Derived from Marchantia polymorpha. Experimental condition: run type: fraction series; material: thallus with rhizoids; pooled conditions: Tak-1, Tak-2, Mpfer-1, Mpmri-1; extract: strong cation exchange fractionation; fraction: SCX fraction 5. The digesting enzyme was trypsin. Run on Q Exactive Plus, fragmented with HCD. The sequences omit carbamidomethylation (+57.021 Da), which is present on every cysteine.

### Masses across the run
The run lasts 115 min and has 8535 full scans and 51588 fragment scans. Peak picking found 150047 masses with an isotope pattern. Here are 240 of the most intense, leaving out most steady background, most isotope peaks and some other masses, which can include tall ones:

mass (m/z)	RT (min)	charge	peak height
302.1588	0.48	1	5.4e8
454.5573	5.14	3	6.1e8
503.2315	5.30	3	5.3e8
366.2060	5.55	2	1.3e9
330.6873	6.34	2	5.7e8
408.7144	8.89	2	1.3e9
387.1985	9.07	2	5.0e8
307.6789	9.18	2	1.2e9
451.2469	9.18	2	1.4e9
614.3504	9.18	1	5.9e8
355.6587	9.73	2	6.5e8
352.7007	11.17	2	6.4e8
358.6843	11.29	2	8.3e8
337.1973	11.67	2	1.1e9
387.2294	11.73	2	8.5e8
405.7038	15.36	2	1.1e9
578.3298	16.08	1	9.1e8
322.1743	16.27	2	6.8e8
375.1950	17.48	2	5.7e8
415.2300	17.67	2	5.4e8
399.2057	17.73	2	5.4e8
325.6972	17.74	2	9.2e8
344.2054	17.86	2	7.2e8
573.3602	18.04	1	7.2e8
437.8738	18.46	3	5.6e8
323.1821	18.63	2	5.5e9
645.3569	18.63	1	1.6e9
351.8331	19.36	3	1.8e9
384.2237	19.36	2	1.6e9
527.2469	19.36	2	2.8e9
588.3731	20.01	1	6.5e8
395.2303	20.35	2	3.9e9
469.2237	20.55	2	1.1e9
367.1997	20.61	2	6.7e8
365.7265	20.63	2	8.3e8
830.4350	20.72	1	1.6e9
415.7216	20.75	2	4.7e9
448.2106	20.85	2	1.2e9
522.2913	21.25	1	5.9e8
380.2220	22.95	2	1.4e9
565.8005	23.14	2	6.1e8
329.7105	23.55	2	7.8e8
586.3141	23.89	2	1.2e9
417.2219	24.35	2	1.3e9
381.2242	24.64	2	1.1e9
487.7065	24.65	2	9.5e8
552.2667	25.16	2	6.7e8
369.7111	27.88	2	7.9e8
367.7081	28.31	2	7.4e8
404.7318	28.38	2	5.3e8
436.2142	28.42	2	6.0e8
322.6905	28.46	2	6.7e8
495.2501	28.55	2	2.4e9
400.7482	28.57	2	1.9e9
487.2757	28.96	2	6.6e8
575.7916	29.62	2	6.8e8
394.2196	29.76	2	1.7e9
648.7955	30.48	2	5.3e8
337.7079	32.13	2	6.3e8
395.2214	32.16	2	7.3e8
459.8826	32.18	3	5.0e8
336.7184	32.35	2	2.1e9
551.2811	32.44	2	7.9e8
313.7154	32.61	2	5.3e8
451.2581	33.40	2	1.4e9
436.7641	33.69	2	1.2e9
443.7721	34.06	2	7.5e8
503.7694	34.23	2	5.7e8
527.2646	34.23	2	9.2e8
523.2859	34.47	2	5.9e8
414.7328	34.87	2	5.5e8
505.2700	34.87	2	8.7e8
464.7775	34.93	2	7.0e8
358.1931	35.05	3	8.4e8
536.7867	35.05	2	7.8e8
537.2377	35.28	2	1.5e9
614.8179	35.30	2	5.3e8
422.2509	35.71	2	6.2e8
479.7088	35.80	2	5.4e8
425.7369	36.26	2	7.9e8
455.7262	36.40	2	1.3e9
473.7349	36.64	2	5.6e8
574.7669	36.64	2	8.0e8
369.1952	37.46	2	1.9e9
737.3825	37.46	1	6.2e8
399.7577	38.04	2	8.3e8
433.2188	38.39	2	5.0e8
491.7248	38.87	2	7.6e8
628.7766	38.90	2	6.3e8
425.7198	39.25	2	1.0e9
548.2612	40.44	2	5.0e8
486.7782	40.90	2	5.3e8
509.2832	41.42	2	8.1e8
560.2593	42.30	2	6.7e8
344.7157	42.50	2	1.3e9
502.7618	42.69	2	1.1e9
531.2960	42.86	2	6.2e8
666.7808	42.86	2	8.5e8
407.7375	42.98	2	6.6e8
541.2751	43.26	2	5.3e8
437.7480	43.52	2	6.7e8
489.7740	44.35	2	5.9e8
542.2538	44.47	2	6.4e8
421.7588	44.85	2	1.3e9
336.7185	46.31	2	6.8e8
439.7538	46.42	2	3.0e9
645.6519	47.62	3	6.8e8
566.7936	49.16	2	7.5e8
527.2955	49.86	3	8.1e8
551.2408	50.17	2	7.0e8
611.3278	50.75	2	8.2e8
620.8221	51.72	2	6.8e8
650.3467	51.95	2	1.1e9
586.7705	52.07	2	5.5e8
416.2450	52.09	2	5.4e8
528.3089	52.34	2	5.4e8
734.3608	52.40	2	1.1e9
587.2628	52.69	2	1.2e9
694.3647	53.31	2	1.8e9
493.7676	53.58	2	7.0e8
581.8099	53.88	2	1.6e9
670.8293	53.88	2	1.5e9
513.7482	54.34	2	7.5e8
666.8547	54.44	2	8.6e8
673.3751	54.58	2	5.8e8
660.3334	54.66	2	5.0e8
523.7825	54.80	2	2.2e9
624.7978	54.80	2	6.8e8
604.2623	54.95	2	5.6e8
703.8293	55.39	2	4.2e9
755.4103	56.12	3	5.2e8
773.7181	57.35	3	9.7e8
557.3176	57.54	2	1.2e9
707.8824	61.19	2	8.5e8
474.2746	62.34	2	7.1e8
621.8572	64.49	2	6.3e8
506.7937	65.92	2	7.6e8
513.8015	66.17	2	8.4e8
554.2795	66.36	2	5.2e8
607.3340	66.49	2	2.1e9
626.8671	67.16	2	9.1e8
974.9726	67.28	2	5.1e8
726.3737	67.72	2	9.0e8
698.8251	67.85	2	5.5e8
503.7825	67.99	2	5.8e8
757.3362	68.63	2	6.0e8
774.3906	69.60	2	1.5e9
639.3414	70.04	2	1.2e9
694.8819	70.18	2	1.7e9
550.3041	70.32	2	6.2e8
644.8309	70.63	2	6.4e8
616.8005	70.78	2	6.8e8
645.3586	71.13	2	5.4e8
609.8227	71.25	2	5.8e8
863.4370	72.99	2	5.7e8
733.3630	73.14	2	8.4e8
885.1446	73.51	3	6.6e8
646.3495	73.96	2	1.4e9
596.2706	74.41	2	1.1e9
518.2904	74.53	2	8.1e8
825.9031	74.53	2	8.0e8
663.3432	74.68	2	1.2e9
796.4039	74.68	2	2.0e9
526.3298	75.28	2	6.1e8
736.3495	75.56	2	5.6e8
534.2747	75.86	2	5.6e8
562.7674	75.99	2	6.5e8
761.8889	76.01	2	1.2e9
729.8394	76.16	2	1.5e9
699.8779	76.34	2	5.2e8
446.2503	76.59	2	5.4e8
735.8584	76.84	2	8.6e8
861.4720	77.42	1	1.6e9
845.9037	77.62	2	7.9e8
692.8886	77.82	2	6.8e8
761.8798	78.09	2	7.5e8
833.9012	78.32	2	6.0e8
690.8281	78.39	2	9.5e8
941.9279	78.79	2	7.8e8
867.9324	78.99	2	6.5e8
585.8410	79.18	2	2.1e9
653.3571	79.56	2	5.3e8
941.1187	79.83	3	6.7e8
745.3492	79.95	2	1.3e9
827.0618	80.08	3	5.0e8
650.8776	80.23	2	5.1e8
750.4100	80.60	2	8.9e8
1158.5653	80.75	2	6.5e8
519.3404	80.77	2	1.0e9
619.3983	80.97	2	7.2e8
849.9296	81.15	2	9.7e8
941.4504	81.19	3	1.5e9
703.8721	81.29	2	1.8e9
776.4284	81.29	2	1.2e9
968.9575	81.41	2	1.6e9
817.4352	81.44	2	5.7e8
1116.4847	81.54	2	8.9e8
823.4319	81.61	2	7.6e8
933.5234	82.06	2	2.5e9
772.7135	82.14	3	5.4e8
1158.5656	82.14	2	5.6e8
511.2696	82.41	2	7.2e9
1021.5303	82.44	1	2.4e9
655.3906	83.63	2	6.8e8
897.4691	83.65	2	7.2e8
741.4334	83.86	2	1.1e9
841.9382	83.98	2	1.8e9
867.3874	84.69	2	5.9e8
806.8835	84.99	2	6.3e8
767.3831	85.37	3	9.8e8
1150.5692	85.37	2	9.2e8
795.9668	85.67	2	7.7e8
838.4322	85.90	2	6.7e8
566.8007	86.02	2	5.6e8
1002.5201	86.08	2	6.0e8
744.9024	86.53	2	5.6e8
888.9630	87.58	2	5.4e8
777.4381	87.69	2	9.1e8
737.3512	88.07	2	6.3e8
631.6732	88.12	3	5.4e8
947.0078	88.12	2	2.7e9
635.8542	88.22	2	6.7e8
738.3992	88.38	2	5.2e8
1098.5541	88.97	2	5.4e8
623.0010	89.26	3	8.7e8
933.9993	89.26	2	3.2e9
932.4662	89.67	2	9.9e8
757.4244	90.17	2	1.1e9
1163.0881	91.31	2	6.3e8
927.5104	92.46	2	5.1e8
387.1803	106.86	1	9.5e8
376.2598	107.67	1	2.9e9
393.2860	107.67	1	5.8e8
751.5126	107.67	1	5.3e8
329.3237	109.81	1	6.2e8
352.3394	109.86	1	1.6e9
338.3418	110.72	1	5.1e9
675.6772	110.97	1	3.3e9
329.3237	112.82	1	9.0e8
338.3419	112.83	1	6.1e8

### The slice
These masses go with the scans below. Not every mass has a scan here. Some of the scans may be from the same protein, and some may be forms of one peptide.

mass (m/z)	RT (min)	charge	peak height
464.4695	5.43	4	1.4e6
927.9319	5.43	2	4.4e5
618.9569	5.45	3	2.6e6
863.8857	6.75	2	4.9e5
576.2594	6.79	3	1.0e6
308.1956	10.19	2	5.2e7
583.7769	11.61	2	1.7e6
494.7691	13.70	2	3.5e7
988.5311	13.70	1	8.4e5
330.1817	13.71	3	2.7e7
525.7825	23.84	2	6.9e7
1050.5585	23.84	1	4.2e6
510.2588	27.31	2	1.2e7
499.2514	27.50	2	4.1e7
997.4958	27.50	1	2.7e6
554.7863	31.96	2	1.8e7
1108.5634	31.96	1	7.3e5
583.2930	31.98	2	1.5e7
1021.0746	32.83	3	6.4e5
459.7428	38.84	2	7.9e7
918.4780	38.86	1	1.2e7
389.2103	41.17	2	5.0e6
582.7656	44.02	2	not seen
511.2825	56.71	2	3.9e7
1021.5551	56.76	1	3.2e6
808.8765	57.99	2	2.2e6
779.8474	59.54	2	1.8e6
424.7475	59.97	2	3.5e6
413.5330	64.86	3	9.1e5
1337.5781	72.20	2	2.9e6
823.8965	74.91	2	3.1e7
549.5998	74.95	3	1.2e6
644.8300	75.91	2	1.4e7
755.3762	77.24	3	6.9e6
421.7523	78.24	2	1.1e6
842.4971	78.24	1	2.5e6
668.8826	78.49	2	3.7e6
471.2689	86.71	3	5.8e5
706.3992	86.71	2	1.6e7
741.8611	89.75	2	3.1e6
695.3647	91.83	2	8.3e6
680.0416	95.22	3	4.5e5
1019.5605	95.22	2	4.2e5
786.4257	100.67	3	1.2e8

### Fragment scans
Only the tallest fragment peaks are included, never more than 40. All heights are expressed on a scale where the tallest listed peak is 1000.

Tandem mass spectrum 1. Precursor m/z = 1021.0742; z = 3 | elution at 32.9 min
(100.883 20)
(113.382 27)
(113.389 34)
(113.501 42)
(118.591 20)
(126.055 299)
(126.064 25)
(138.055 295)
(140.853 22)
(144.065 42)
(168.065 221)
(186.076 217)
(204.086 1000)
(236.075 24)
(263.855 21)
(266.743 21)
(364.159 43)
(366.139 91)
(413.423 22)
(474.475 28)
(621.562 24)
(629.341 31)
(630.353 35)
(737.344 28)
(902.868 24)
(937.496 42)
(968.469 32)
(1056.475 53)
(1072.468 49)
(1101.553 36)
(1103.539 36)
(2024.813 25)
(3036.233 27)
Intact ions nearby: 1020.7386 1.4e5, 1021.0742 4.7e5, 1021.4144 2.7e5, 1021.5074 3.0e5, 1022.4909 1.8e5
Candidate: no reliable match

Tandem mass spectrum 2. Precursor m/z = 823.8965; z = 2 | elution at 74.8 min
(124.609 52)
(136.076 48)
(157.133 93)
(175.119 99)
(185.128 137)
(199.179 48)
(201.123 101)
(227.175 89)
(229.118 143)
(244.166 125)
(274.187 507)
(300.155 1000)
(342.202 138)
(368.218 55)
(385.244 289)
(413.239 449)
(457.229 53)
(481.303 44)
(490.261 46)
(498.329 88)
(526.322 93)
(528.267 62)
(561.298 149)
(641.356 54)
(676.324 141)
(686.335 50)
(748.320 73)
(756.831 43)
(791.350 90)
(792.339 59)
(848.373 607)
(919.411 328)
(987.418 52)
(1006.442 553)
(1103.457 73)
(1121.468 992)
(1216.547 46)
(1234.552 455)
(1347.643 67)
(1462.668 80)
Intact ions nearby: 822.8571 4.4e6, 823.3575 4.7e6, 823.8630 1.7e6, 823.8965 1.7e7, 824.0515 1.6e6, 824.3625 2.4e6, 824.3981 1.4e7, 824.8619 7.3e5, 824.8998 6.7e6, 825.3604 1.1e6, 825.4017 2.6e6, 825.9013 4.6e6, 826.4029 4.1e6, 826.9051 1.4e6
Candidate: IADLLDSAGDDATDVR 0.99
Peak annotations: b3 = 300.155; y11 = 1121.468; y8 = 848.373; y10 = 1006.442; y2 = 274.187; y12 = 1234.552; b4 = 413.239; y9 = 919.411; a4 = 385.244; y5 = 561.298; internal-DL = 229.118; y6 = 676.324; internal-DLL = 342.202; b2 = 185.128; internal-DL-CO = 201.123; y1 = 175.119; b5 = 526.322; a2 = 157.133; y7 = 791.350; internal-LL = 227.175; a5 = 498.329; y14 = 1462.668; y11-H2O = 1103.457; y13 = 1347.643; b6 = 641.356; internal-DLLD = 457.229; internal-LL-CO = 199.179; y4 = 490.261; y12-H2O = 1216.547

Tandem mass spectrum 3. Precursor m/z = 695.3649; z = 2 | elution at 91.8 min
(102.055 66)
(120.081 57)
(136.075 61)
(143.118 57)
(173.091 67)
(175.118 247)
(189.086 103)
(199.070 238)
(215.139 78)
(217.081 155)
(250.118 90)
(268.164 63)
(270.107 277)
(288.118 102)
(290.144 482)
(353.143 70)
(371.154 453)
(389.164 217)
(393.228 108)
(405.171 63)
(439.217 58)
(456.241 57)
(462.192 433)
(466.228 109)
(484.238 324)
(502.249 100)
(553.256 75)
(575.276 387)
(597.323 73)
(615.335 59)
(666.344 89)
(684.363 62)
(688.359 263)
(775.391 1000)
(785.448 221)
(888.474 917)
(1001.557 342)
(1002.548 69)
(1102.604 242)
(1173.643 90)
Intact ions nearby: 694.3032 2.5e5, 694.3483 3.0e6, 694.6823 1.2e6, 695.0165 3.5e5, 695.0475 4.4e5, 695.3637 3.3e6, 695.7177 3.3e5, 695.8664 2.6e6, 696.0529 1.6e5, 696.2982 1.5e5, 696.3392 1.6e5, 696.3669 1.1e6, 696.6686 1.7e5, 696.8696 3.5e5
Candidate: DTATLLSILGDDR 0.99
Peak annotations: y7 = 775.391; y8 = 888.474; y2 = 290.144; b4-H2O = 371.154; y4 = 462.192; y5 = 575.276; y9 = 1001.557; b5-H2O = 484.238; b3-H2O = 270.107; y6 = 688.359; y1 = 175.118; y10 = 1102.604; b2-H2O = 199.070; b4 = 389.164; b2 = 217.081; a2 = 189.086; b3 = 288.118; b5 = 502.249; y11 = 1173.643; internal-TL = 215.139; b6-H2O = 597.323; internal-TA = 173.091; y3 = 405.171; b6 = 615.335

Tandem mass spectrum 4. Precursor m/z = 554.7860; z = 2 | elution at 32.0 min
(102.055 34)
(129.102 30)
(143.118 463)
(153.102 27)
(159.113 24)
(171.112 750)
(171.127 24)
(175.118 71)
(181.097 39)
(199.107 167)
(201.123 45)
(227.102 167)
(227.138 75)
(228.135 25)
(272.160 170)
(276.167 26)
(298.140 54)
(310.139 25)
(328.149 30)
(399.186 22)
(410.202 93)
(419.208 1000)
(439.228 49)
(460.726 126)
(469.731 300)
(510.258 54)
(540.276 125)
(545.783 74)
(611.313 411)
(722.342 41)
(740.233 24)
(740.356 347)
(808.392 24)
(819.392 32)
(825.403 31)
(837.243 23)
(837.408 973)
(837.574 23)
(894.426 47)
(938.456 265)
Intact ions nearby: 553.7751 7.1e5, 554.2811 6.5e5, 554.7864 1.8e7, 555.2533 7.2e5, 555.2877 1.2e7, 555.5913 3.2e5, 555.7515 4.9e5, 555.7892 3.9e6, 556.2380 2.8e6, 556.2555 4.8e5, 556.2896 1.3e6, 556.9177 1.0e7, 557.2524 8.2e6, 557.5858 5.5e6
Candidate: AVTPEATYTR 0.99
Peak annotations: y7^2 = 419.208; y7 = 837.408; b2 = 171.112; a2 = 143.118; y5 = 611.313; y6 = 740.356; y8^2 = 469.731; y8 = 938.456; b3 = 272.160; internal-TP = 199.107; internal-PE = 227.102; y8-H2O^2 = 460.726; y4 = 540.276; y7-H2O^2 = 410.202; precursor-H2O^2 = 545.783; y1 = 175.118; internal-PEA = 298.140; y9-H2O^2 = 510.258; y3 = 439.228; internal-VT = 201.123; y6-H2O = 722.342; internal-TP-H2O = 181.097; Imm-E = 102.055; y7-H2O = 819.392; internal-TPE = 328.149; b2-H2O = 153.102; y2 = 276.167; internal-TPE-H2O = 310.139; internal-TPEA = 399.186

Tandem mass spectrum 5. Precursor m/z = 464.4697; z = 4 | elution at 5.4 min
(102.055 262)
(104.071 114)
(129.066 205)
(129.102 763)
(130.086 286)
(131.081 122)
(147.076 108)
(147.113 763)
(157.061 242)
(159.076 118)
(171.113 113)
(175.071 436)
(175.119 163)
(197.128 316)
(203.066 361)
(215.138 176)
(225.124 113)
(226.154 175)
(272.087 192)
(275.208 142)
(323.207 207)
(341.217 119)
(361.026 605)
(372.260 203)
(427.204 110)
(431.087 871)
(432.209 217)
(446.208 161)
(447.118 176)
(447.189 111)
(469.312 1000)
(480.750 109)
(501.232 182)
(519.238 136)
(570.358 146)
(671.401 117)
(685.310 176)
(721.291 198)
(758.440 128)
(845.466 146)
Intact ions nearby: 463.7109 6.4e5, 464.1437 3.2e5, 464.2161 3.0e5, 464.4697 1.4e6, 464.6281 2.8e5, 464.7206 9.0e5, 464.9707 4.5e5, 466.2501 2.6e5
Candidate: KSSESSDSSDSSTTPPKK 0.99
Peak annotations: y4 = 469.312; y1-H2O = 129.102; y1 = 147.113; y1-NH3 = 130.086; Imm-E = 102.055; b4 = 432.209; internal-PPK = 323.207; y3 = 372.260; b7 = 721.291; b5-H2O = 501.232; y13^3 = 446.208; y8 = 845.466; y5 = 570.358; y2 = 275.208; b5 = 519.238; y7 = 758.440; y6 = 671.401; y9^2 = 480.750

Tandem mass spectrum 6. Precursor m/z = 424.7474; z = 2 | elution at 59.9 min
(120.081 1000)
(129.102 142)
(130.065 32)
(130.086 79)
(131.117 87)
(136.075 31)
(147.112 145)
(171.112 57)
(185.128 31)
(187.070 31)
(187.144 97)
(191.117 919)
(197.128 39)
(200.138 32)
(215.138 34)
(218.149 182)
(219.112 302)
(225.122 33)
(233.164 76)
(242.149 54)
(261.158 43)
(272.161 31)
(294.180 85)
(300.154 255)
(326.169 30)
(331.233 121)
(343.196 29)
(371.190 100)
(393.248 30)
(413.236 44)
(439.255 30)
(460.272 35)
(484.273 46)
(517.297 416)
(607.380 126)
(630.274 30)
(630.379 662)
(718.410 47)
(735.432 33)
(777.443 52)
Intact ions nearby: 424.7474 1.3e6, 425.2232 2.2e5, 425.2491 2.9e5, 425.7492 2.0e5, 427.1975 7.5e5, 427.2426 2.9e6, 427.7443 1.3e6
Candidate: AFLGELAK 0.99
Peak annotations: Imm-F = 120.081; a2 = 191.117; y6 = 630.379; y5 = 517.297; b2 = 219.112; internal-LGE = 300.154; y2 = 218.149; y1 = 147.112; y1-H2O = 129.102; y3 = 331.233; internal-GELA = 371.190; y1-NH3 = 130.086; internal-FL-CO = 233.164; internal-LG = 171.112; y7 = 777.443; internal-LGEL = 413.236; internal-FL = 261.158; y4 = 460.272; y2-H2O = 200.138; internal-GE = 187.070; internal-LA = 185.128
Likely co-fragmented peptide: LQTLVFK (2+, m/z 424.77): b2 = 242.149; y2 = 294.180; b3 = 343.196; y3 = 393.248; y5 = 607.380; y6 = 735.432

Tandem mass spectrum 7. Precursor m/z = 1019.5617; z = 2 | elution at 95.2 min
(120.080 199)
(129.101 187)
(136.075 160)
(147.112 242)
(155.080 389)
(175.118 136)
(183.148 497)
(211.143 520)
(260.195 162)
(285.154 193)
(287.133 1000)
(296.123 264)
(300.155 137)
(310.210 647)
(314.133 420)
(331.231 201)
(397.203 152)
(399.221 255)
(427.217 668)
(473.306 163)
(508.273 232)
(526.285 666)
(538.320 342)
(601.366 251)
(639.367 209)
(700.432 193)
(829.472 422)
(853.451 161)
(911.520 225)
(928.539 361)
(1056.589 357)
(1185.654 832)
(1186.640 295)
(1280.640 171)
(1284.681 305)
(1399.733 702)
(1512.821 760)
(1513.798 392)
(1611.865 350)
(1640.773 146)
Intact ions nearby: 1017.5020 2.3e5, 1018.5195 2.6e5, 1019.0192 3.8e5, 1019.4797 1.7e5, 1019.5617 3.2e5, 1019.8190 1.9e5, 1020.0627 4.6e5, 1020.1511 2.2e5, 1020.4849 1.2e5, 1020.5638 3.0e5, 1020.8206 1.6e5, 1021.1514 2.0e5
Candidate: DTPIVLDVEQVEVQAAALK 0.99
Peak annotations: y11 = 1185.654; y14 = 1512.821; y13 = 1399.733; b4 = 427.217; b5 = 526.285; internal-PIV = 310.210; internal-PI = 211.143; internal-PI-CO = 183.148; y8 = 829.472; b3 = 314.133; y9 = 928.539; y10 = 1056.589; y15 = 1611.865; internal-PIVLD = 538.320; b3-H2O = 296.123; a4 = 399.221; y6 = 601.366; y1 = 147.112; b5-H2O = 508.273; y17^2 = 911.520; b6 = 639.367; y3 = 331.231; y7 = 700.432; y1-H2O = 129.101; y5 = 473.306; y2 = 260.195; b8 = 853.451

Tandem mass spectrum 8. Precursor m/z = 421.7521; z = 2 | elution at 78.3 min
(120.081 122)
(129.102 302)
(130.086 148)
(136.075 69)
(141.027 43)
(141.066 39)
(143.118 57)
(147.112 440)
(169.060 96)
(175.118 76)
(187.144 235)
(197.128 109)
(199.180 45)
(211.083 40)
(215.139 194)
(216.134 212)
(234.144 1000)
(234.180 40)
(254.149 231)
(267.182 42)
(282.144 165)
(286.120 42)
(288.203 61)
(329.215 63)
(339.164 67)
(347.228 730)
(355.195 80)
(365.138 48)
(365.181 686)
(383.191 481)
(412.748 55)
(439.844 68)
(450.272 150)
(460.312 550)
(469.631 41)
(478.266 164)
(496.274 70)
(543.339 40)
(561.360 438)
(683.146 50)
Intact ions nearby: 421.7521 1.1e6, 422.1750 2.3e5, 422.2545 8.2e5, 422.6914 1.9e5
Candidate: [-17.0265]-QGLTLLSK 0.99
Peak annotations: y2 = 234.144; y3 = 347.228; b4-H2O = 365.181; y4 = 460.312; b4 = 383.191; y1 = 147.112; y5 = 561.360; y1-H2O = 129.102; internal-LT-CO = 187.144; a3 = 254.149; y2-H2O = 216.134; internal-LT = 215.139; b3 = 282.144; b5-H2O = 478.266; y1-NH3 = 130.086; internal-LT-H2O = 197.128; b2 = 169.060; a4 = 355.195; b5 = 496.274; y3-H2O = 329.215; precursor-H2O^2 = 412.748; a2 = 141.066

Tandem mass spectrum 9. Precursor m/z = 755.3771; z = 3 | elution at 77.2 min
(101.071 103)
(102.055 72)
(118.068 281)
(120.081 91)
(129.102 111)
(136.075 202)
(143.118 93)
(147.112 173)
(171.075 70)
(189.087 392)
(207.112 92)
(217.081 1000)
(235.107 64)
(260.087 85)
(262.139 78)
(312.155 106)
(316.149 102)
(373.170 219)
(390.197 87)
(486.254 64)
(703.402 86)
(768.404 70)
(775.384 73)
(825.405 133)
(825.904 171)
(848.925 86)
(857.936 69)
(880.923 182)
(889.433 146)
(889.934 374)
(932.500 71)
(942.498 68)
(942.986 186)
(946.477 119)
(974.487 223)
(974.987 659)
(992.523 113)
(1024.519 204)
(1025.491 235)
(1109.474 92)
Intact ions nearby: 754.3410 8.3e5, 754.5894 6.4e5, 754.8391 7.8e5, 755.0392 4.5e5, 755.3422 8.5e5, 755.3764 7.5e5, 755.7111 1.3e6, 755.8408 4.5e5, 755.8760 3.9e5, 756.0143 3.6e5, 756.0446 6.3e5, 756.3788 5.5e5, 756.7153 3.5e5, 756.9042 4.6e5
Candidate: SEVGIQDDLGADKLTM[+15.9949]QALDK as its M+1 isotope 0.90
Peak annotations: b2 = 217.081; y18^2 M+1 = 974.987; a2 = 189.087; y16^2 M+1 = 889.934; y18^2 = 974.487; b4 = 373.170; y16-NH3^2 = 880.923; y1 = 147.112; y15^2 M+1 = 825.904; y16^2 = 889.433; y15^2 = 825.405; y1-H2O = 129.102; Imm-Q = 101.071; b3 = 316.149; y2 = 262.139; Imm-E = 102.055; b5 = 486.254

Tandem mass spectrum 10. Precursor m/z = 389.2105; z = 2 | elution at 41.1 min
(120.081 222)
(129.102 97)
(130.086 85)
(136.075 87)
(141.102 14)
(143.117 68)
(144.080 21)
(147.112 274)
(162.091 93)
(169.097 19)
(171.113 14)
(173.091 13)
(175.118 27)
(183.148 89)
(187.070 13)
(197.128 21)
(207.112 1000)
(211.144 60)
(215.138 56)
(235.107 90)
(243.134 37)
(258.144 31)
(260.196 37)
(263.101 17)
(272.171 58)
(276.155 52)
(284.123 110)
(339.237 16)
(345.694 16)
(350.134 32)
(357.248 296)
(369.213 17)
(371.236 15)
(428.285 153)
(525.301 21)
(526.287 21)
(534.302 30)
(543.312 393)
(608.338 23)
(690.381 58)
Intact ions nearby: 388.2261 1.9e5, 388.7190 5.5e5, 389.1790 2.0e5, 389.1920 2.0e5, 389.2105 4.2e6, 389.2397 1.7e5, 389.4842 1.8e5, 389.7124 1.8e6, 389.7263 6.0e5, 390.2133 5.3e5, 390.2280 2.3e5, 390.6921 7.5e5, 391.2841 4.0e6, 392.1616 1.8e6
Candidate: SFDAPIK 0.99
Peak annotations: a2 = 207.112; y5 = 543.312; y3 = 357.248; y1 = 147.112; Imm-F = 120.081; y4 = 428.285; internal-DAP = 284.123; y1-H2O = 129.102; b2 = 235.107; internal-PI-CO = 183.148; y1-NH3 = 130.086; internal-PI = 211.144; y6 = 690.381; y2 = 260.196; b3 = 350.134; y5-H2O = 525.301; y5-NH3 = 526.287; internal-AP = 169.097; internal-FD = 263.101; y3-H2O = 339.237; y6^2 = 345.694; internal-AP-CO = 141.102; internal-DA = 187.070

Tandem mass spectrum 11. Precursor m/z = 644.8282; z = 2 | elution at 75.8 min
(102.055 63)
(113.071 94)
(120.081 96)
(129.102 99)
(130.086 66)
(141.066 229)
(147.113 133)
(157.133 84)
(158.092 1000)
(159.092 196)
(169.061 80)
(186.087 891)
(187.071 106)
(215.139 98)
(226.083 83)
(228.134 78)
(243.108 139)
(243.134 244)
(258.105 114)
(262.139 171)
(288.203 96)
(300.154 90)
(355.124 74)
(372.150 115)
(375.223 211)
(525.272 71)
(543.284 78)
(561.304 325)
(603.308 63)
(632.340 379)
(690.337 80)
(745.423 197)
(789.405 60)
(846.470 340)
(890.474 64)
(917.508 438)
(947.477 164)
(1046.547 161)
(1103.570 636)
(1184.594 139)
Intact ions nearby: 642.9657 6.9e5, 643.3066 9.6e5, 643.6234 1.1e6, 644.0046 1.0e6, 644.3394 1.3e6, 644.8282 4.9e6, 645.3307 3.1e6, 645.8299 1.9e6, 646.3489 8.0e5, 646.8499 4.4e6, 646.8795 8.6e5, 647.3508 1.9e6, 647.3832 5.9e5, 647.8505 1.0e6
Candidate: NAGEATIAWLDK 0.99
Peak annotations: a2 = 158.092; b2 = 186.087; y10 = 1103.570; y8 = 917.508; y5 = 632.340; y7 = 846.470; y4 = 561.304; y3 = 375.223; y6 = 745.423; Imm-W = 159.092; y2 = 262.139; y9 = 1046.547; b3 = 243.108; y1 = 147.113; b4 = 372.150; internal-GE = 187.071; y1-H2O = 129.102; internal-TI = 215.139; b3-NH3 = 226.083; b2-NH3 = 169.061; b4-NH3 = 355.124; y1-NH3 = 130.086; Imm-E = 102.055

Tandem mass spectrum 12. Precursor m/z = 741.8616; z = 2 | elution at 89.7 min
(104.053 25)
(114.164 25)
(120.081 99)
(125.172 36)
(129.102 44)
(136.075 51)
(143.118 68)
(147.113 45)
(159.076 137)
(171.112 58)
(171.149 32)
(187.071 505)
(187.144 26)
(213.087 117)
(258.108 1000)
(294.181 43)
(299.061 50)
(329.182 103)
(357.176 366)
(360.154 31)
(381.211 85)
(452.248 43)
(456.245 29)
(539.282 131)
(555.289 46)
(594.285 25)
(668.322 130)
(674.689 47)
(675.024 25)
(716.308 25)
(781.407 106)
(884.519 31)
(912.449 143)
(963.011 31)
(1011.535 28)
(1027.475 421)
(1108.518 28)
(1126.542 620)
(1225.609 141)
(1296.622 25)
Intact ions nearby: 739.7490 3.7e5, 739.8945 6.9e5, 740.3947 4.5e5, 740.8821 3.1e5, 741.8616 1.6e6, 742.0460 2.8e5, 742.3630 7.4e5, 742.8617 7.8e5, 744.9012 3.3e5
Candidate: DAAVVDMIESASFK 0.99
Peak annotations: b3 = 258.108; y10 = 1126.542; b2 = 187.071; y9 = 1027.475; b4 = 357.176; y8 = 912.449; y11 = 1225.609; a2 = 159.076; y5 = 539.282; y6 = 668.322; y7 = 781.407; a4 = 329.182; Imm-F = 120.081; y3 = 381.211; internal-AV-CO = 143.118; internal-AV = 171.112; y1 = 147.113; y1-H2O = 129.102; y2 = 294.181; y4 = 452.248; b5 = 456.245; Imm-M = 104.053

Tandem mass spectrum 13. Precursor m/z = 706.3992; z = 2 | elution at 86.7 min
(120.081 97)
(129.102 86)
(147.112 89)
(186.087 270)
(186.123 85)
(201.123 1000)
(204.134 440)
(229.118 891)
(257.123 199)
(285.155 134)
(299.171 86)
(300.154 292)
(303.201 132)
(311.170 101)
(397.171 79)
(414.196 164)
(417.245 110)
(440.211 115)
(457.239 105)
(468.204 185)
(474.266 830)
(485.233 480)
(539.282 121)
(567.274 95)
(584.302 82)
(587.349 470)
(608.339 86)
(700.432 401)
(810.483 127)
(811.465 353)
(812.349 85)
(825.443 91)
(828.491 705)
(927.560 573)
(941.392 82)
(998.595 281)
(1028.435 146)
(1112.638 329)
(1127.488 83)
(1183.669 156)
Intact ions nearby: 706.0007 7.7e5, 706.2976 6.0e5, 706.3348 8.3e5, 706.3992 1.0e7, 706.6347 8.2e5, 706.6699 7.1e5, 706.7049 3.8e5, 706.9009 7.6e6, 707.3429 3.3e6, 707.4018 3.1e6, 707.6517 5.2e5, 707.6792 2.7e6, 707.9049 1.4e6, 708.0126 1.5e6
Candidate: DLANAVQLIGNVGK 0.99
Peak annotations: a2 = 201.123; b2 = 229.118; y5 = 474.266; y8 = 828.491; y9 = 927.560; b5 = 485.233; y6 = 587.349; y2 = 204.134; y7 = 700.432; y8-NH3 = 811.465; y11 = 1112.638; b3 = 300.154; y10 = 998.595; internal-AN = 186.087; internal-ANA = 257.123; b5-NH3 = 468.204; b4 = 414.196; y12 = 1183.669; internal-NAV = 285.155; y3 = 303.201; y4 = 417.245; y5-NH3 = 457.239; b6-NH3 = 567.274; b8 = 825.443; y1 = 147.112; y1-H2O = 129.102; internal-LAN = 299.171; y2-H2O = 186.123; b6 = 584.302; b4-NH3 = 397.171

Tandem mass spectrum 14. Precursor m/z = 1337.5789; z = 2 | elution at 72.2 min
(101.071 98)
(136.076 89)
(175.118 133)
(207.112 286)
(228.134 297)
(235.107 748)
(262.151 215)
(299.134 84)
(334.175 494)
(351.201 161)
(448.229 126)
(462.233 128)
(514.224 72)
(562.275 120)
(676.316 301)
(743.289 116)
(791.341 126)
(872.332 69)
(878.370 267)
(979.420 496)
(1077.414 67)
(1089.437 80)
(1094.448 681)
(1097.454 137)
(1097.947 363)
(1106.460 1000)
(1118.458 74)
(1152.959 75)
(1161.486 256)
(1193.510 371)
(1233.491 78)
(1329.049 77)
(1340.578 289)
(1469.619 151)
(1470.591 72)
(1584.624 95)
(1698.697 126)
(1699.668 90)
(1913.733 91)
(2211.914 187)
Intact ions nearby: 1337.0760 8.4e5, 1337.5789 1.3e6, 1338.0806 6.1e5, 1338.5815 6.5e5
Candidate: AYVQPNSSQNDEFVDTSDNNWSR as its M+1 isotope 0.99
Peak annotations: y19^2 = 1106.460; b2 = 235.107; y9 = 1094.448; y8 = 979.420; b3 = 334.175; y10 = 1193.510; y19-NH3^2 = 1097.947; y5 = 676.316; internal-VQ = 228.134; y11 = 1340.578; a2 = 207.112; y7 = 878.370; y20-H2O^2 = 1161.486; y2 = 262.151; y19 = 2211.914; y12 = 1469.619; y19-H2O^2 = 1097.454; y1 = 175.118; b4 = 462.233; y3 = 448.229; y14 = 1698.697; y6 = 791.341; y4 = 562.275; Imm-Q = 101.071; Imm-Y = 136.076; internal-PNS = 299.134; internal-PNSSQ = 514.224; y9-NH3 = 1077.414

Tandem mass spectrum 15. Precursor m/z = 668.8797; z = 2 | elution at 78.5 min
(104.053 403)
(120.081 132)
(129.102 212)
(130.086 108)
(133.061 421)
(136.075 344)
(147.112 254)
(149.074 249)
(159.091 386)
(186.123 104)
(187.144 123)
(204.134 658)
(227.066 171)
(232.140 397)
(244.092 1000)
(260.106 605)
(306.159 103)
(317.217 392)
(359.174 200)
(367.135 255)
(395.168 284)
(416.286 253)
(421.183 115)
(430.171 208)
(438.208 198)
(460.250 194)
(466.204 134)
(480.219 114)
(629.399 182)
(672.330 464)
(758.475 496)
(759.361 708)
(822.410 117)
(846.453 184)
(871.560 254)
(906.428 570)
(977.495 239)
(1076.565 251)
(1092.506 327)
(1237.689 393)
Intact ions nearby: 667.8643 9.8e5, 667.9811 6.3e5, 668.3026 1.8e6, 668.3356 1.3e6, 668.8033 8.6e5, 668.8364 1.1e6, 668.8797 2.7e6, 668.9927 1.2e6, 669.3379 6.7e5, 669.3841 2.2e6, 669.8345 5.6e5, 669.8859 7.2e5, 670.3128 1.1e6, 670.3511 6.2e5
Candidate: no peptide assigned

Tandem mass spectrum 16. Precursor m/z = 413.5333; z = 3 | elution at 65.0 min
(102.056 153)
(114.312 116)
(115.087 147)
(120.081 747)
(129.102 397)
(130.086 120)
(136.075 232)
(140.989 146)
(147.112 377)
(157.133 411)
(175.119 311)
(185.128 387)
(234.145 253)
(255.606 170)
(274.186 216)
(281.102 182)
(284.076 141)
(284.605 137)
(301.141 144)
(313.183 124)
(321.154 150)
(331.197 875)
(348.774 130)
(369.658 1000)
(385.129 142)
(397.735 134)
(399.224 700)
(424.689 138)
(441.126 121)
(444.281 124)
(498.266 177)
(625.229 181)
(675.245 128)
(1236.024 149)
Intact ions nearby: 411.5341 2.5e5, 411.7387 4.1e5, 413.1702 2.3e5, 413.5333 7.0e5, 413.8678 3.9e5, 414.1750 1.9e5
Candidate: no confident match

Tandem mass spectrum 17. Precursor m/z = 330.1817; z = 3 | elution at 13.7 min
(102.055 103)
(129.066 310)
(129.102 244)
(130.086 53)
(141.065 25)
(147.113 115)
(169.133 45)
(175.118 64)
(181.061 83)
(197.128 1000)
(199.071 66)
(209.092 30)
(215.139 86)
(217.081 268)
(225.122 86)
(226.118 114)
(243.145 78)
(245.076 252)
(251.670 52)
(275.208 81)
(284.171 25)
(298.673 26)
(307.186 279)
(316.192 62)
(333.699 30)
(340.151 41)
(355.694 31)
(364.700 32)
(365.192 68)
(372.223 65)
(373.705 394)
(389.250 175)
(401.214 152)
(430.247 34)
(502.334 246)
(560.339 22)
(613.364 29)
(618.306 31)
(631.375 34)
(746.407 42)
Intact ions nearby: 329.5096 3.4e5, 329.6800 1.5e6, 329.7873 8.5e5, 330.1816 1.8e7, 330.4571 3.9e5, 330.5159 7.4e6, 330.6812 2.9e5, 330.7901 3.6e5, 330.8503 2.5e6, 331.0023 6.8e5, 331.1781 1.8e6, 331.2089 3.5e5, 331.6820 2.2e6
Candidate: EIDEINKK 0.99
Peak annotations: y6^2 = 373.705; y5-H2O^2 = 307.186; internal-DE-CO = 217.081; internal-DE = 245.076; y4 = 502.334; y1-H2O = 129.102; y3 = 389.250; y1 = 147.113; a1 = 102.055; b2-H2O = 225.122; a2 = 215.139; y2 = 275.208; internal-NK = 243.145; y6-NH3^2 = 365.192; y3-NH3 = 372.223; y5^2 = 316.192; y1-NH3 = 130.086; y4^2 = 251.670; y6 = 746.407; b3-H2O = 340.151; y7^2 = 430.247; y5 = 631.375; y6-H2O^2 = 364.700; y5-H2O = 613.364

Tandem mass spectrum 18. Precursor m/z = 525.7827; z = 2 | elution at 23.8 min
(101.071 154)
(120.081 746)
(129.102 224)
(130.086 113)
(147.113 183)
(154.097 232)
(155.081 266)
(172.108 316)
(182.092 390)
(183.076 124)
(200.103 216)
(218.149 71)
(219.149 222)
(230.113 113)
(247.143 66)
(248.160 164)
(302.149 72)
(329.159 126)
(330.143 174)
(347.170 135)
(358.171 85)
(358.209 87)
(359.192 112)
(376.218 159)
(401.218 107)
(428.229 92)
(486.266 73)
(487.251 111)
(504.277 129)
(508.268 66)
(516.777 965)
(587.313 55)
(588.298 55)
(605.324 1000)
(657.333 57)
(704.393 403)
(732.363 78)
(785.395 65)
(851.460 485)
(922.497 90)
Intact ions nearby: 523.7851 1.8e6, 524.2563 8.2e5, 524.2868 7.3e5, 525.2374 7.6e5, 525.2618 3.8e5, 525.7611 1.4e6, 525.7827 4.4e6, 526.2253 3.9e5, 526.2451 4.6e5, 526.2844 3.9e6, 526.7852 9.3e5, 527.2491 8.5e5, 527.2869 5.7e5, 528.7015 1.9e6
Candidate: QAFVTQQTK 0.99
Peak annotations: y5 = 605.324; precursor-H2O^2 = 516.777; Imm-F = 120.081; y7 = 851.460; y6 = 704.393; b2-H2O = 182.092; a2 = 172.108; y1-H2O = 129.102; internal-FV-CO = 219.149; b2 = 200.103; y1 = 147.113; b3-NH3 = 330.143; y2 = 248.160; y3 = 376.218; a1 = 101.071; b3 = 347.170; y4 = 504.277; b3-H2O = 329.159; b2-NH3 = 183.076; y1-NH3 = 130.086; internal-TQ = 230.113; y3-NH3 = 359.192; y4-NH3 = 487.251; b4-H2O = 428.229; y8 = 922.497; y3-H2O = 358.209; internal-TQQ = 358.171; y4-H2O = 486.266; internal-FV = 247.143; b7-H2O = 785.395; b6-H2O = 657.333; y5-NH3 = 588.298; y5-H2O = 587.313

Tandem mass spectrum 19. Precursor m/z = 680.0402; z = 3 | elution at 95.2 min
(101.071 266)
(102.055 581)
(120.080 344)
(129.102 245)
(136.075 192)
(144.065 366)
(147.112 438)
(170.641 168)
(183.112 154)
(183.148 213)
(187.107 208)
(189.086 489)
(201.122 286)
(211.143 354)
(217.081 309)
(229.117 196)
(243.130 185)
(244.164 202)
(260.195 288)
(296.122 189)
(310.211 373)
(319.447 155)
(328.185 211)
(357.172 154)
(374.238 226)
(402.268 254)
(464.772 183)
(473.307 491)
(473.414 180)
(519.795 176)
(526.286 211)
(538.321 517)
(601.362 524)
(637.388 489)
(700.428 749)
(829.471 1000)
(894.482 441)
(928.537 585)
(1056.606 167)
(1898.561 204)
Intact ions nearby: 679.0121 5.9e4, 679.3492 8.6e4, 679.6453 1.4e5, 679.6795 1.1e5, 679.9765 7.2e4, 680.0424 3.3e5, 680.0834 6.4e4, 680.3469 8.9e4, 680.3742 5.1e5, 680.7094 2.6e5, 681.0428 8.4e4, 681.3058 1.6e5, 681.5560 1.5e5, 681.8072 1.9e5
The same neutral mass as scan 7, at another charge and at about the same time. The peaks in common include scan 7's y1, y2, y5, y6, y7, y8, y9 and y10.
Candidate: DTPIVLDVEQVEVQAAALK 0.99
Peak annotations: y8 = 829.471; y7 = 700.428; y9 = 928.537; Imm-E = 102.055; y6 = 601.362; internal-PIVLD = 538.321; y5 = 473.307; internal-PIVLDV = 637.388; a2 = 189.086; y1 = 147.112; internal-PIV = 310.211; internal-PI = 211.143; b2 = 217.081; y2 = 260.195; internal-LD-CO = 201.122; Imm-Q = 101.071; y4 = 402.268; y1-H2O = 129.102; internal-PI-CO = 183.148; internal-VLD = 328.185; b5 = 526.286; internal-LD = 229.117; b3-H2O = 296.122; y9^2 = 464.772; y10-H2O^2 = 519.795; y10 = 1056.606; internal-VEQ = 357.172

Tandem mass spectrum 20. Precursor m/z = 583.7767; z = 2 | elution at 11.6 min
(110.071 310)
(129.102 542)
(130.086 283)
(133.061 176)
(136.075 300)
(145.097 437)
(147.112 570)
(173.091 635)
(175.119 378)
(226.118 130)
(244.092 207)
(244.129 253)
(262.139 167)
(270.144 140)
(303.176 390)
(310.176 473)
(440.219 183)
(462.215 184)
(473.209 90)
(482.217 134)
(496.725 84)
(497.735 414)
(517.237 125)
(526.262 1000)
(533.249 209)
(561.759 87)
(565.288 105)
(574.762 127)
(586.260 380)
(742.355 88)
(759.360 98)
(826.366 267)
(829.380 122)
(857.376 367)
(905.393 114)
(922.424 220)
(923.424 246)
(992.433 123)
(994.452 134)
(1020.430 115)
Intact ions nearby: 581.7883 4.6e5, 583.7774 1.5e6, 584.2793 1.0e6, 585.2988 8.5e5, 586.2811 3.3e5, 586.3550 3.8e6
Candidate: unidentified

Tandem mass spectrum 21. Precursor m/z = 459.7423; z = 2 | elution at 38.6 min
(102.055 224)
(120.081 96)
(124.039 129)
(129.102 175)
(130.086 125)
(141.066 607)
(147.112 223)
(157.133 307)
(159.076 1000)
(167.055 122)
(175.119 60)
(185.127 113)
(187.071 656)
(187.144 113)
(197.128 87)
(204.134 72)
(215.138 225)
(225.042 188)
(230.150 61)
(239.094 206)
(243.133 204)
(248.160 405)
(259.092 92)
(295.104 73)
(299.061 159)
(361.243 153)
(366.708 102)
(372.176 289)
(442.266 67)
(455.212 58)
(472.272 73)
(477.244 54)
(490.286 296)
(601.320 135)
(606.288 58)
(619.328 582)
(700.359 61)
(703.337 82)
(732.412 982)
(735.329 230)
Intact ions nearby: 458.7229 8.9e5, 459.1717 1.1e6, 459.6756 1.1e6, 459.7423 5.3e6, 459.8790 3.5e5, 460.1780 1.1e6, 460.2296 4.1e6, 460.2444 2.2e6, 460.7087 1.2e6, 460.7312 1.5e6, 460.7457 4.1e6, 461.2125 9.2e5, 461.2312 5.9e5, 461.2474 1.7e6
Candidate: GELEEITK 0.99
Peak annotations: a2 = 159.076; y6 = 732.412; b2 = 187.071; y5 = 619.328; y2 = 248.160; y4 = 490.286; internal-ELE = 372.176; internal-IT = 215.138; Imm-E = 102.055; y1 = 147.112; internal-EL = 243.133; y1-H2O = 129.102; y3 = 361.243; y5-H2O = 601.320; y1-NH3 = 130.086; internal-IT-CO = 187.144; y6^2 = 366.708; internal-EE = 259.092; internal-IT-H2O = 197.128; y4-H2O = 472.272; y2-H2O = 230.150

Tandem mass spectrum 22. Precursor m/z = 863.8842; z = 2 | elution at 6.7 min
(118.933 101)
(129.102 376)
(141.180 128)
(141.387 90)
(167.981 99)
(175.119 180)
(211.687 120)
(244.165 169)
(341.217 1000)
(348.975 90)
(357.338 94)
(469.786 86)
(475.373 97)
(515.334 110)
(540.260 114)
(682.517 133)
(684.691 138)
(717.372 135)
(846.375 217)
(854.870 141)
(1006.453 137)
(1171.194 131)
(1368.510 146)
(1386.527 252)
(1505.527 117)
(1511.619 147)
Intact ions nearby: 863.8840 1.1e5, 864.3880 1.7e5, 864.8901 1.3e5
Relative to scan 5, this peptide measures about 128.10 Da lighter. Moved by the same mass: scan 5's y3 to 244.165 (y2 here), y4 to 341.217 (y3 here), y8 to 717.372 (y7 here).
Candidate: KSSESSDSSDSSTTPPK 0.90
Peak annotations: y3 = 341.217; y1-H2O = 129.102; b14 = 1386.527; y2 = 244.165; y15 = 1511.619; b14-H2O = 1368.510; precursor-H2O^2 = 854.870; y10 = 1006.453; y7 = 717.372

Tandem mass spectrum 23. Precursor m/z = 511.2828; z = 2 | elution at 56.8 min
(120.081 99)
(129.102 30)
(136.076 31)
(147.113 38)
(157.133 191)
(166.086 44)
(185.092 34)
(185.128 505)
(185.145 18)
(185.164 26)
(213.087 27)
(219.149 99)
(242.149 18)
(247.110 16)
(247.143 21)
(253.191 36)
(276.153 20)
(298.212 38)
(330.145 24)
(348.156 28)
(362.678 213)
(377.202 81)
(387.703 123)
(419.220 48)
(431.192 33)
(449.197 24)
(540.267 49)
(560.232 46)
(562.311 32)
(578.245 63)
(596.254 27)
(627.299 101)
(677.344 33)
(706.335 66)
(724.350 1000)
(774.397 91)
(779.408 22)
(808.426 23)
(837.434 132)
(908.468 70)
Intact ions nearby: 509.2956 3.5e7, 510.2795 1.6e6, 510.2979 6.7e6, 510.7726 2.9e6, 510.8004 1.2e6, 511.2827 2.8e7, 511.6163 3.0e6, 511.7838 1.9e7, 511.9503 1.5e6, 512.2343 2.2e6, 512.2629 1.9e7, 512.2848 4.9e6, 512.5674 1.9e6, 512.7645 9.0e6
Candidate: LAIPSYTEK 0.99
Peak annotations: y6 = 724.350; b2 = 185.128; y6^2 = 362.678; a2 = 157.133; y7 = 837.434; y5 = 627.299; y3 = 377.202; y8 = 908.468; y6-H2O = 706.335; internal-PSYTE = 578.245; y4 = 540.267; y7^2 = 419.220; y1 = 147.113; b3 = 298.212; internal-PS = 185.092; Imm-Y = 136.076; y1-H2O = 129.102; internal-PSY = 348.156; internal-PSY-H2O = 330.145; y2 = 276.153

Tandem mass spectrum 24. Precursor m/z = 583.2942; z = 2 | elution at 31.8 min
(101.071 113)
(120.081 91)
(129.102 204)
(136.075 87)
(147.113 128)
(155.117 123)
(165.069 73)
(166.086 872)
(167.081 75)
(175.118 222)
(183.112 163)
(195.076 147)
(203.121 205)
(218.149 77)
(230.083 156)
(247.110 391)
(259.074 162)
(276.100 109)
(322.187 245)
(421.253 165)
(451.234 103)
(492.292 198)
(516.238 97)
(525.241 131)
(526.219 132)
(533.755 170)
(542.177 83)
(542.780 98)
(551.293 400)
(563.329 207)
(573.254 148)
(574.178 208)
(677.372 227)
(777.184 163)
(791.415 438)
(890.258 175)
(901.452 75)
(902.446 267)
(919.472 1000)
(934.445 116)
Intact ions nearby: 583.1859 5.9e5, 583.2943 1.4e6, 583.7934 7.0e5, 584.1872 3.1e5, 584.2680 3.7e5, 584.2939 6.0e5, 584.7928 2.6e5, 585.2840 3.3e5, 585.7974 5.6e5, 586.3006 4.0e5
Candidate: VM[+15.9949]QNNAAVFR 0.99
Peak annotations: y8 = 919.472; y7 = 791.415; precursor-CH4SO^2 = 551.293; b2 = 247.110; y8-NH3 = 902.446; y2 = 322.187; y6 = 677.372; y1 = 175.118; y5 = 563.329; y4 = 492.292; y9^2 = 533.755; y3 = 421.253; b2-CH4SO = 183.112; y9-NH3^2 = 525.241; Imm-Q = 101.071; internal-M[+15.9949]Q = 276.100; Imm-F = 120.081

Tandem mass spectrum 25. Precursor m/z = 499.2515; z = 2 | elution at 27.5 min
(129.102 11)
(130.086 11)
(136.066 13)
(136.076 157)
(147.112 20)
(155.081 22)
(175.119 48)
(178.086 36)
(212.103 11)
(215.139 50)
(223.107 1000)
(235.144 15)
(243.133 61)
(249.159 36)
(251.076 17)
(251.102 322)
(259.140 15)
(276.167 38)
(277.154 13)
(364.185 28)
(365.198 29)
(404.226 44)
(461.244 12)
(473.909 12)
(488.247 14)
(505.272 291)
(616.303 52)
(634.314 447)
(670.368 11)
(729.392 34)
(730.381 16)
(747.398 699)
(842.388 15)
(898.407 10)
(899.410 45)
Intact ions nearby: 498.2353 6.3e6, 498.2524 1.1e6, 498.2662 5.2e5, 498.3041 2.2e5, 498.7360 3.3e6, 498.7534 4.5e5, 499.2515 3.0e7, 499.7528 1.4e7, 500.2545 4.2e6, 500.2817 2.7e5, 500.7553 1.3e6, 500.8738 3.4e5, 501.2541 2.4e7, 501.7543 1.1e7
Candidate: SYLETQTR 0.99
Peak annotations: a2 = 223.107; y6 = 747.398; y5 = 634.314; b2 = 251.102; y4 = 505.272; Imm-Y = 136.076; internal-LE = 243.133; y5-H2O = 616.303; internal-LE-CO = 215.139; y1 = 175.119; y3 = 404.226; y2 = 276.167; internal-YL-CO = 249.159; y6-H2O = 729.392; y6-H2O^2 = 365.198; b3 = 364.185; y2-NH3 = 259.140; y4-NH3 = 488.247; internal-YL = 277.154

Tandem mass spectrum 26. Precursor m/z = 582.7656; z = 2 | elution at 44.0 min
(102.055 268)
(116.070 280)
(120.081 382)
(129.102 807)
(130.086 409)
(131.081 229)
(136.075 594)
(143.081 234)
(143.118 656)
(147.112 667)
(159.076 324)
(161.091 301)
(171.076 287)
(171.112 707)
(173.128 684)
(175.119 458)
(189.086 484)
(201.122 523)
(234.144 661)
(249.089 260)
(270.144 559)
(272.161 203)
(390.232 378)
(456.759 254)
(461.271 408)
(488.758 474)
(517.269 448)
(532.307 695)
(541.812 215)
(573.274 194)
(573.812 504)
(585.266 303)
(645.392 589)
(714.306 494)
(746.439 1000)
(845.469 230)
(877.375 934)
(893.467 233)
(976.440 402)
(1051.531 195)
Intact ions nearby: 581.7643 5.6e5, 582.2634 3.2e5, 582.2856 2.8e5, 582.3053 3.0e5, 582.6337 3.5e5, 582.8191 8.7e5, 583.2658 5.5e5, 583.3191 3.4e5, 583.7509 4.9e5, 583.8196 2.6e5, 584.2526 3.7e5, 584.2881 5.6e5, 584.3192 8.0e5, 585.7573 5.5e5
Candidate: STVYEGMSYK 0.99
Peak annotations: y7 = 877.375; y1-H2O = 129.102; y1 = 147.112; Imm-Y = 136.075; b3-H2O = 270.144; y6 = 714.306; b2 = 189.086; y1-NH3 = 130.086; y8 = 976.440; y5 = 585.266; a2 = 161.091; b2-H2O = 171.076; Imm-E = 102.055

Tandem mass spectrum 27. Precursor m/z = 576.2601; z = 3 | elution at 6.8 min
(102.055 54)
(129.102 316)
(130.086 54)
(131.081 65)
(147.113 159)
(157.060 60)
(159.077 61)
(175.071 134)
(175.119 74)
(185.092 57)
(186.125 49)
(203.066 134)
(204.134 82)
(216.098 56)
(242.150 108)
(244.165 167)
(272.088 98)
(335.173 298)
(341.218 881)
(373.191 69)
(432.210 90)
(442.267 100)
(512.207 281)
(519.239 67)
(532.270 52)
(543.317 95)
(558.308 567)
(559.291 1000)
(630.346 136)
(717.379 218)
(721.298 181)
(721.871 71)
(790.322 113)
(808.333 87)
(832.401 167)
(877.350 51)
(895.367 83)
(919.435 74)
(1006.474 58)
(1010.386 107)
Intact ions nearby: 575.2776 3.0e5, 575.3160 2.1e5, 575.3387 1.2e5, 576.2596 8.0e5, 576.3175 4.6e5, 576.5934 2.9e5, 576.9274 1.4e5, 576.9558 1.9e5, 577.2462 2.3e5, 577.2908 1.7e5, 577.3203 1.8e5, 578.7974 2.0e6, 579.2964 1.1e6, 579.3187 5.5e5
Same neutral mass as scan 22, in a different charge state and at about the same time. Shared peaks include scan 22's y2, y3, y7 and y10.
Candidate: KSSESSDSSDSSTTPPK 0.99
Peak annotations: y3 = 341.218; y1-H2O = 129.102; y7 = 717.379; b7 = 721.298; y8 = 832.401; y2 = 244.165; y1 = 147.113; y6 = 630.346; internal-SS = 175.071; internal-SD = 203.066; b8-H2O = 790.322; b10 = 1010.386; y4 = 442.267; y5 = 543.317; b4 = 432.210; b8 = 808.333; b9 = 895.367; y9 = 919.435; b5 = 519.239; internal-SS-H2O = 157.060; y10 = 1006.474; Imm-E = 102.055; y1-NH3 = 130.086; b9-H2O = 877.350

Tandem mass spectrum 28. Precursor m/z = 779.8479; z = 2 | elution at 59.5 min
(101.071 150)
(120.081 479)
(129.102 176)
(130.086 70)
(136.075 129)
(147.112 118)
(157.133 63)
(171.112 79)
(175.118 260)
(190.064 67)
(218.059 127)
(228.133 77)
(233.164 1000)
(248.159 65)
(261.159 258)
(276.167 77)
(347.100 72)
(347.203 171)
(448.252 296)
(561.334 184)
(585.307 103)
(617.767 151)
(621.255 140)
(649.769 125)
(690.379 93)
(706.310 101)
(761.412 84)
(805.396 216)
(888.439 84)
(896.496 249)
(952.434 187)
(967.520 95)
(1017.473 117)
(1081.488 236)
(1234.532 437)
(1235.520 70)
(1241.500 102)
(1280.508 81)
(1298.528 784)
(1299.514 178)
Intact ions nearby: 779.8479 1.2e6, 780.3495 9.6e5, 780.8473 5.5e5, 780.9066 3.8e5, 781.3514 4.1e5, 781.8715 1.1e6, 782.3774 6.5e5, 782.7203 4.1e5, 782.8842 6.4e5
Candidate: FIGCEM[+15.9949]DELTATR 0.99
Peak annotations: a2 = 233.164; y11 = 1298.528; Imm-F = 120.081; y11-CH4SO = 1234.532; y4 = 448.252; y1 = 175.118; b2 = 261.159; y9 = 1081.488; y7 = 805.396; y8 = 952.434; y5 = 561.334; y3 = 347.203; y11-CH4SO^2 = 617.767; y10^2 = 621.255; internal-GC = 218.059; y11^2 = 649.769; y10 = 1241.500; y12^2 = 706.310; y6 = 690.379; y8-CH4SO = 888.439; y11-H2O = 1280.508; internal-IG = 171.112; y2 = 276.167; internal-GCE = 347.100; internal-GC-CO = 190.064

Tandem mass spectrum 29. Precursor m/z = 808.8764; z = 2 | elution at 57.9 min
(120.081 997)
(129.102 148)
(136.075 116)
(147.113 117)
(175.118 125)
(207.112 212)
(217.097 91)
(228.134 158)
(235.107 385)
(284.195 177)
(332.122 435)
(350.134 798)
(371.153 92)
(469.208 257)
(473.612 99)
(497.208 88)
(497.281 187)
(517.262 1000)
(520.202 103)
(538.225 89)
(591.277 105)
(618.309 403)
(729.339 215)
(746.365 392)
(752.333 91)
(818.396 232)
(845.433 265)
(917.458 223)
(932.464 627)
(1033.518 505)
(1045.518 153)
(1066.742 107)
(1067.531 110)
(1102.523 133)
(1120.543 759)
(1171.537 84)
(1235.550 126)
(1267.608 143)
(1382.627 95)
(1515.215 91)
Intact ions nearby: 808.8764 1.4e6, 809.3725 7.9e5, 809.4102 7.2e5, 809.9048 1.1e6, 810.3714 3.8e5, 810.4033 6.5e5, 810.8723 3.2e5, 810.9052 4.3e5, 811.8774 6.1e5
Candidate: FSDFSTSVQTPSGEK 0.99
Peak annotations: y5 = 517.262; Imm-F = 120.081; b3 = 350.134; y11 = 1120.543; y9 = 932.464; y10 = 1033.518; b3-H2O = 332.122; y6 = 618.309; y7 = 746.365; b2 = 235.107; y8 = 845.433; a4 = 469.208; y7-NH3 = 729.339; a2 = 207.112; internal-VQ = 228.134; y1-H2O = 129.102; y12 = 1267.608; y11-H2O = 1102.523; y1 = 147.113; y13 = 1382.627; internal-PSGE = 371.153; b2-H2O = 217.097; b4 = 497.208

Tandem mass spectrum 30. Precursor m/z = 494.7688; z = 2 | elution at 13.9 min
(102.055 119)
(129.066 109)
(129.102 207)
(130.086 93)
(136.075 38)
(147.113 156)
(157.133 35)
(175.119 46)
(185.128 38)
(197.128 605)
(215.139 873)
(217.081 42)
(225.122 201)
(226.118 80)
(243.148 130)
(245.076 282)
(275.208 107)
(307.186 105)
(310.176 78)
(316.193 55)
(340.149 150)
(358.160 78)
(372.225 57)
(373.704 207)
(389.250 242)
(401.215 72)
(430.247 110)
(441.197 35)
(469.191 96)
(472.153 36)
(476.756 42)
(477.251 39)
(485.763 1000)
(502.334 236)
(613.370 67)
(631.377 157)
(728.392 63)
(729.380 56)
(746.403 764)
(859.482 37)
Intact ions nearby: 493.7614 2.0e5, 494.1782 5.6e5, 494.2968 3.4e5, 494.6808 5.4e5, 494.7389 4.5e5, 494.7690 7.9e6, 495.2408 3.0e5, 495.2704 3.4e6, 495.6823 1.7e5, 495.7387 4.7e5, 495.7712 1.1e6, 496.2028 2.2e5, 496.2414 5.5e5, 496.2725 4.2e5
Same neutral mass as scan 17, in a different charge state and at about the same time. Shared peaks include scan 17's y2, y3, y4, y5, y5^2, y6, y6^2 and y7^2.
Candidate: EIDEINKK 0.99
Peak annotations: precursor-H2O^2 = 485.763; a2 = 215.139; y6 = 746.403; internal-DE = 245.076; y3 = 389.250; y4 = 502.334; y1-H2O = 129.102; y6^2 = 373.704; b2-H2O = 225.122; y5 = 631.377; y1 = 147.113; b3-H2O = 340.149; a1 = 102.055; y7^2 = 430.247; y2 = 275.208; y5-H2O^2 = 307.186; b4-H2O = 469.191; y1-NH3 = 130.086; b3 = 358.160; y5-H2O = 613.370; y6-H2O = 728.392; y3-NH3 = 372.225; y6-NH3 = 729.380; y5^2 = 316.193; internal-DE-CO = 217.081; y7 = 859.482

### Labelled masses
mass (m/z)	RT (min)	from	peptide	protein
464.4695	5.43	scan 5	KSSESSDSSDSSTTPPKK	Thioesterase domain-containing protein (A0AAF6B4A4)
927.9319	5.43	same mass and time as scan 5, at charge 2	KSSESSDSSDSSTTPPKK	Thioesterase domain-containing protein (A0AAF6B4A4)
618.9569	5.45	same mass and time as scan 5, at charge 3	KSSESSDSSDSSTTPPKK	Thioesterase domain-containing protein (A0AAF6B4A4)
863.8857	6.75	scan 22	KSSESSDSSDSSTTPPK	Thioesterase domain-containing protein (A0AAF6B4A4)
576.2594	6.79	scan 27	KSSESSDSSDSSTTPPK	Thioesterase domain-containing protein (A0AAF6B4A4)
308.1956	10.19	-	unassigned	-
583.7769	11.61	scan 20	unassigned	-
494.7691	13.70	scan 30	EIDEINKK	Uncharacterized protein (A0A176WFC4)
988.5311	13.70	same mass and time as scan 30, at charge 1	EIDEINKK	Uncharacterized protein (A0A176WFC4)
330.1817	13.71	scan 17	EIDEINKK	Uncharacterized protein (A0A176WFC4)
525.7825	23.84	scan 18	QAFVTQQTK	Uncharacterized protein (A0A176WFC4)
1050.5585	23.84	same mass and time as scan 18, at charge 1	QAFVTQQTK	Uncharacterized protein (A0A176WFC4)
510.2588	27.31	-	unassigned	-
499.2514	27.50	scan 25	SYLETQTR	a variant or close relative of Uncharacterized protein (A0A176WFC4)
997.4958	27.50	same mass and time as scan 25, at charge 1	SYLETQTR	a variant or close relative of Uncharacterized protein (A0A176WFC4)
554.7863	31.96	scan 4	AVTPEATYTR	Uncharacterized protein (A0A176W7J3)
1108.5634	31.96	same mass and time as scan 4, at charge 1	AVTPEATYTR	Uncharacterized protein (A0A176W7J3)
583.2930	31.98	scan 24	VM[+15.9949]QNNAAVFR	Succinate dehydrogenase [ubiquinone] flavoprotein subunit, mitochondrial (A0A176WLL3)
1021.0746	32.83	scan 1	unassigned	-
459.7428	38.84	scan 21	GELEEITK	Uncharacterized protein (A0A176WFC4)
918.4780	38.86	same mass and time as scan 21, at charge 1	GELEEITK	Uncharacterized protein (A0A176WFC4)
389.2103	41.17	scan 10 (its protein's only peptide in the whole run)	SFDAPIK	Uncharacterized protein (A0A176VDW7) (rests on one peptide)
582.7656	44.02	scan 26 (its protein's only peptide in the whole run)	STVYEGMSYK	UBC core domain-containing protein (A0A176VX83) (rests on one peptide)
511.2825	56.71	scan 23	LAIPSYTEK	Uncharacterized protein (A0A176WFC4)
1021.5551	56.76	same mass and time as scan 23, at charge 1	LAIPSYTEK	Uncharacterized protein (A0A176WFC4)
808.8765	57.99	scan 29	FSDFSTSVQTPSGEK	KOW domain-containing protein (A0AAF6BYD2)
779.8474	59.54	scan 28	FIGCEM[+15.9949]DELTATR	Thioesterase domain-containing protein (A0AAF6B4A4)
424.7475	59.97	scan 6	AFLGELAK	Uncharacterized protein (A0A176WFC4)
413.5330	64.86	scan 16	unassigned	-
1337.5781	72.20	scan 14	AYVQPNSSQNDEFVDTSDNNWSR as its M+1 isotope	Uncharacterized protein (A0A176W7J3)
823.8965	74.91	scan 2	IADLLDSAGDDATDVR	Uncharacterized protein (A0A176WFC4)
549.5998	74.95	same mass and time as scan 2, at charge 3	IADLLDSAGDDATDVR	Uncharacterized protein (A0A176WFC4)
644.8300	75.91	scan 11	NAGEATIAWLDK	Succinate dehydrogenase [ubiquinone] flavoprotein subunit, mitochondrial (A0A176WLL3)
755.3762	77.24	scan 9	SEVGIQDDLGADKLTM[+15.9949]QALDK as its M+1 isotope	Uncharacterized protein (A0A176WFC4)
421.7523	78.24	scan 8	[-17.0265]-QGLTLLSK	Uncharacterized protein (A0A176WFC4)
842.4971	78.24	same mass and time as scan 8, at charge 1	[-17.0265]-QGLTLLSK	Uncharacterized protein (A0A176WFC4)
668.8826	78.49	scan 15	unassigned	-
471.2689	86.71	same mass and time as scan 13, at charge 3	DLANAVQLIGNVGK	Uncharacterized protein (A0A176W7J3)
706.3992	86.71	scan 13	DLANAVQLIGNVGK	Uncharacterized protein (A0A176W7J3)
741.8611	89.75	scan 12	DAAVVDMIESASFK	CCR4-NOT transcription complex subunit 11 (A0A176VSG1)
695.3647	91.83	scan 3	DTATLLSILGDDR	CCR4-NOT transcription complex subunit 11 (A0A176VSG1)
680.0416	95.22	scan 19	DTPIVLDVEQVEVQAAALK	KOW domain-containing protein (A0AAF6BYD2)
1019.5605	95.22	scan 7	DTPIVLDVEQVEVQAAALK	KOW domain-containing protein (A0AAF6BYD2)
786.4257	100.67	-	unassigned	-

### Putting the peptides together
- Scans 2, 6, 8, 9, 17, 18, 21, 23, 25 and 30: 9 peptides of Uncharacterized protein (AXG93_2018s1420, A0A176WFC4) or of its close relatives.
- Scans 3 and 12: 2 peptides of CCR4-NOT transcription complex subunit 11 (AXG93_620s1380, A0A176VSG1). These scans cover residues 6-18 and 196-209 of its 429 residues.
- Scans 4, 13 and 14: 3 peptides of Uncharacterized protein (AXG93_115s1320, A0A176W7J3). These scans cover residues 127-140, 206-215 and 235-257 of its 391 residues.
- Scans 5, 22, 27 and 28: 3 peptides of Thioesterase domain-containing protein (Mp_3g24310, A0AAF6B4A4). These scans cover residues 112-124 and 215-232 of its 254 residues.
- Scans 7, 19 and 29: 2 peptides of KOW domain-containing protein (Mp_7g11280, A0AAF6BYD2). These scans cover residues 83-97 and 360-378 of its 378 residues.
- Scans 11 and 24: 2 peptides of Succinate dehydrogenase [ubiquinone] flavoprotein subunit, mitochondrial (AXG93_4142s1350, A0A176WLL3). These scans cover residues 488-499 and 519-528 of its 645 residues.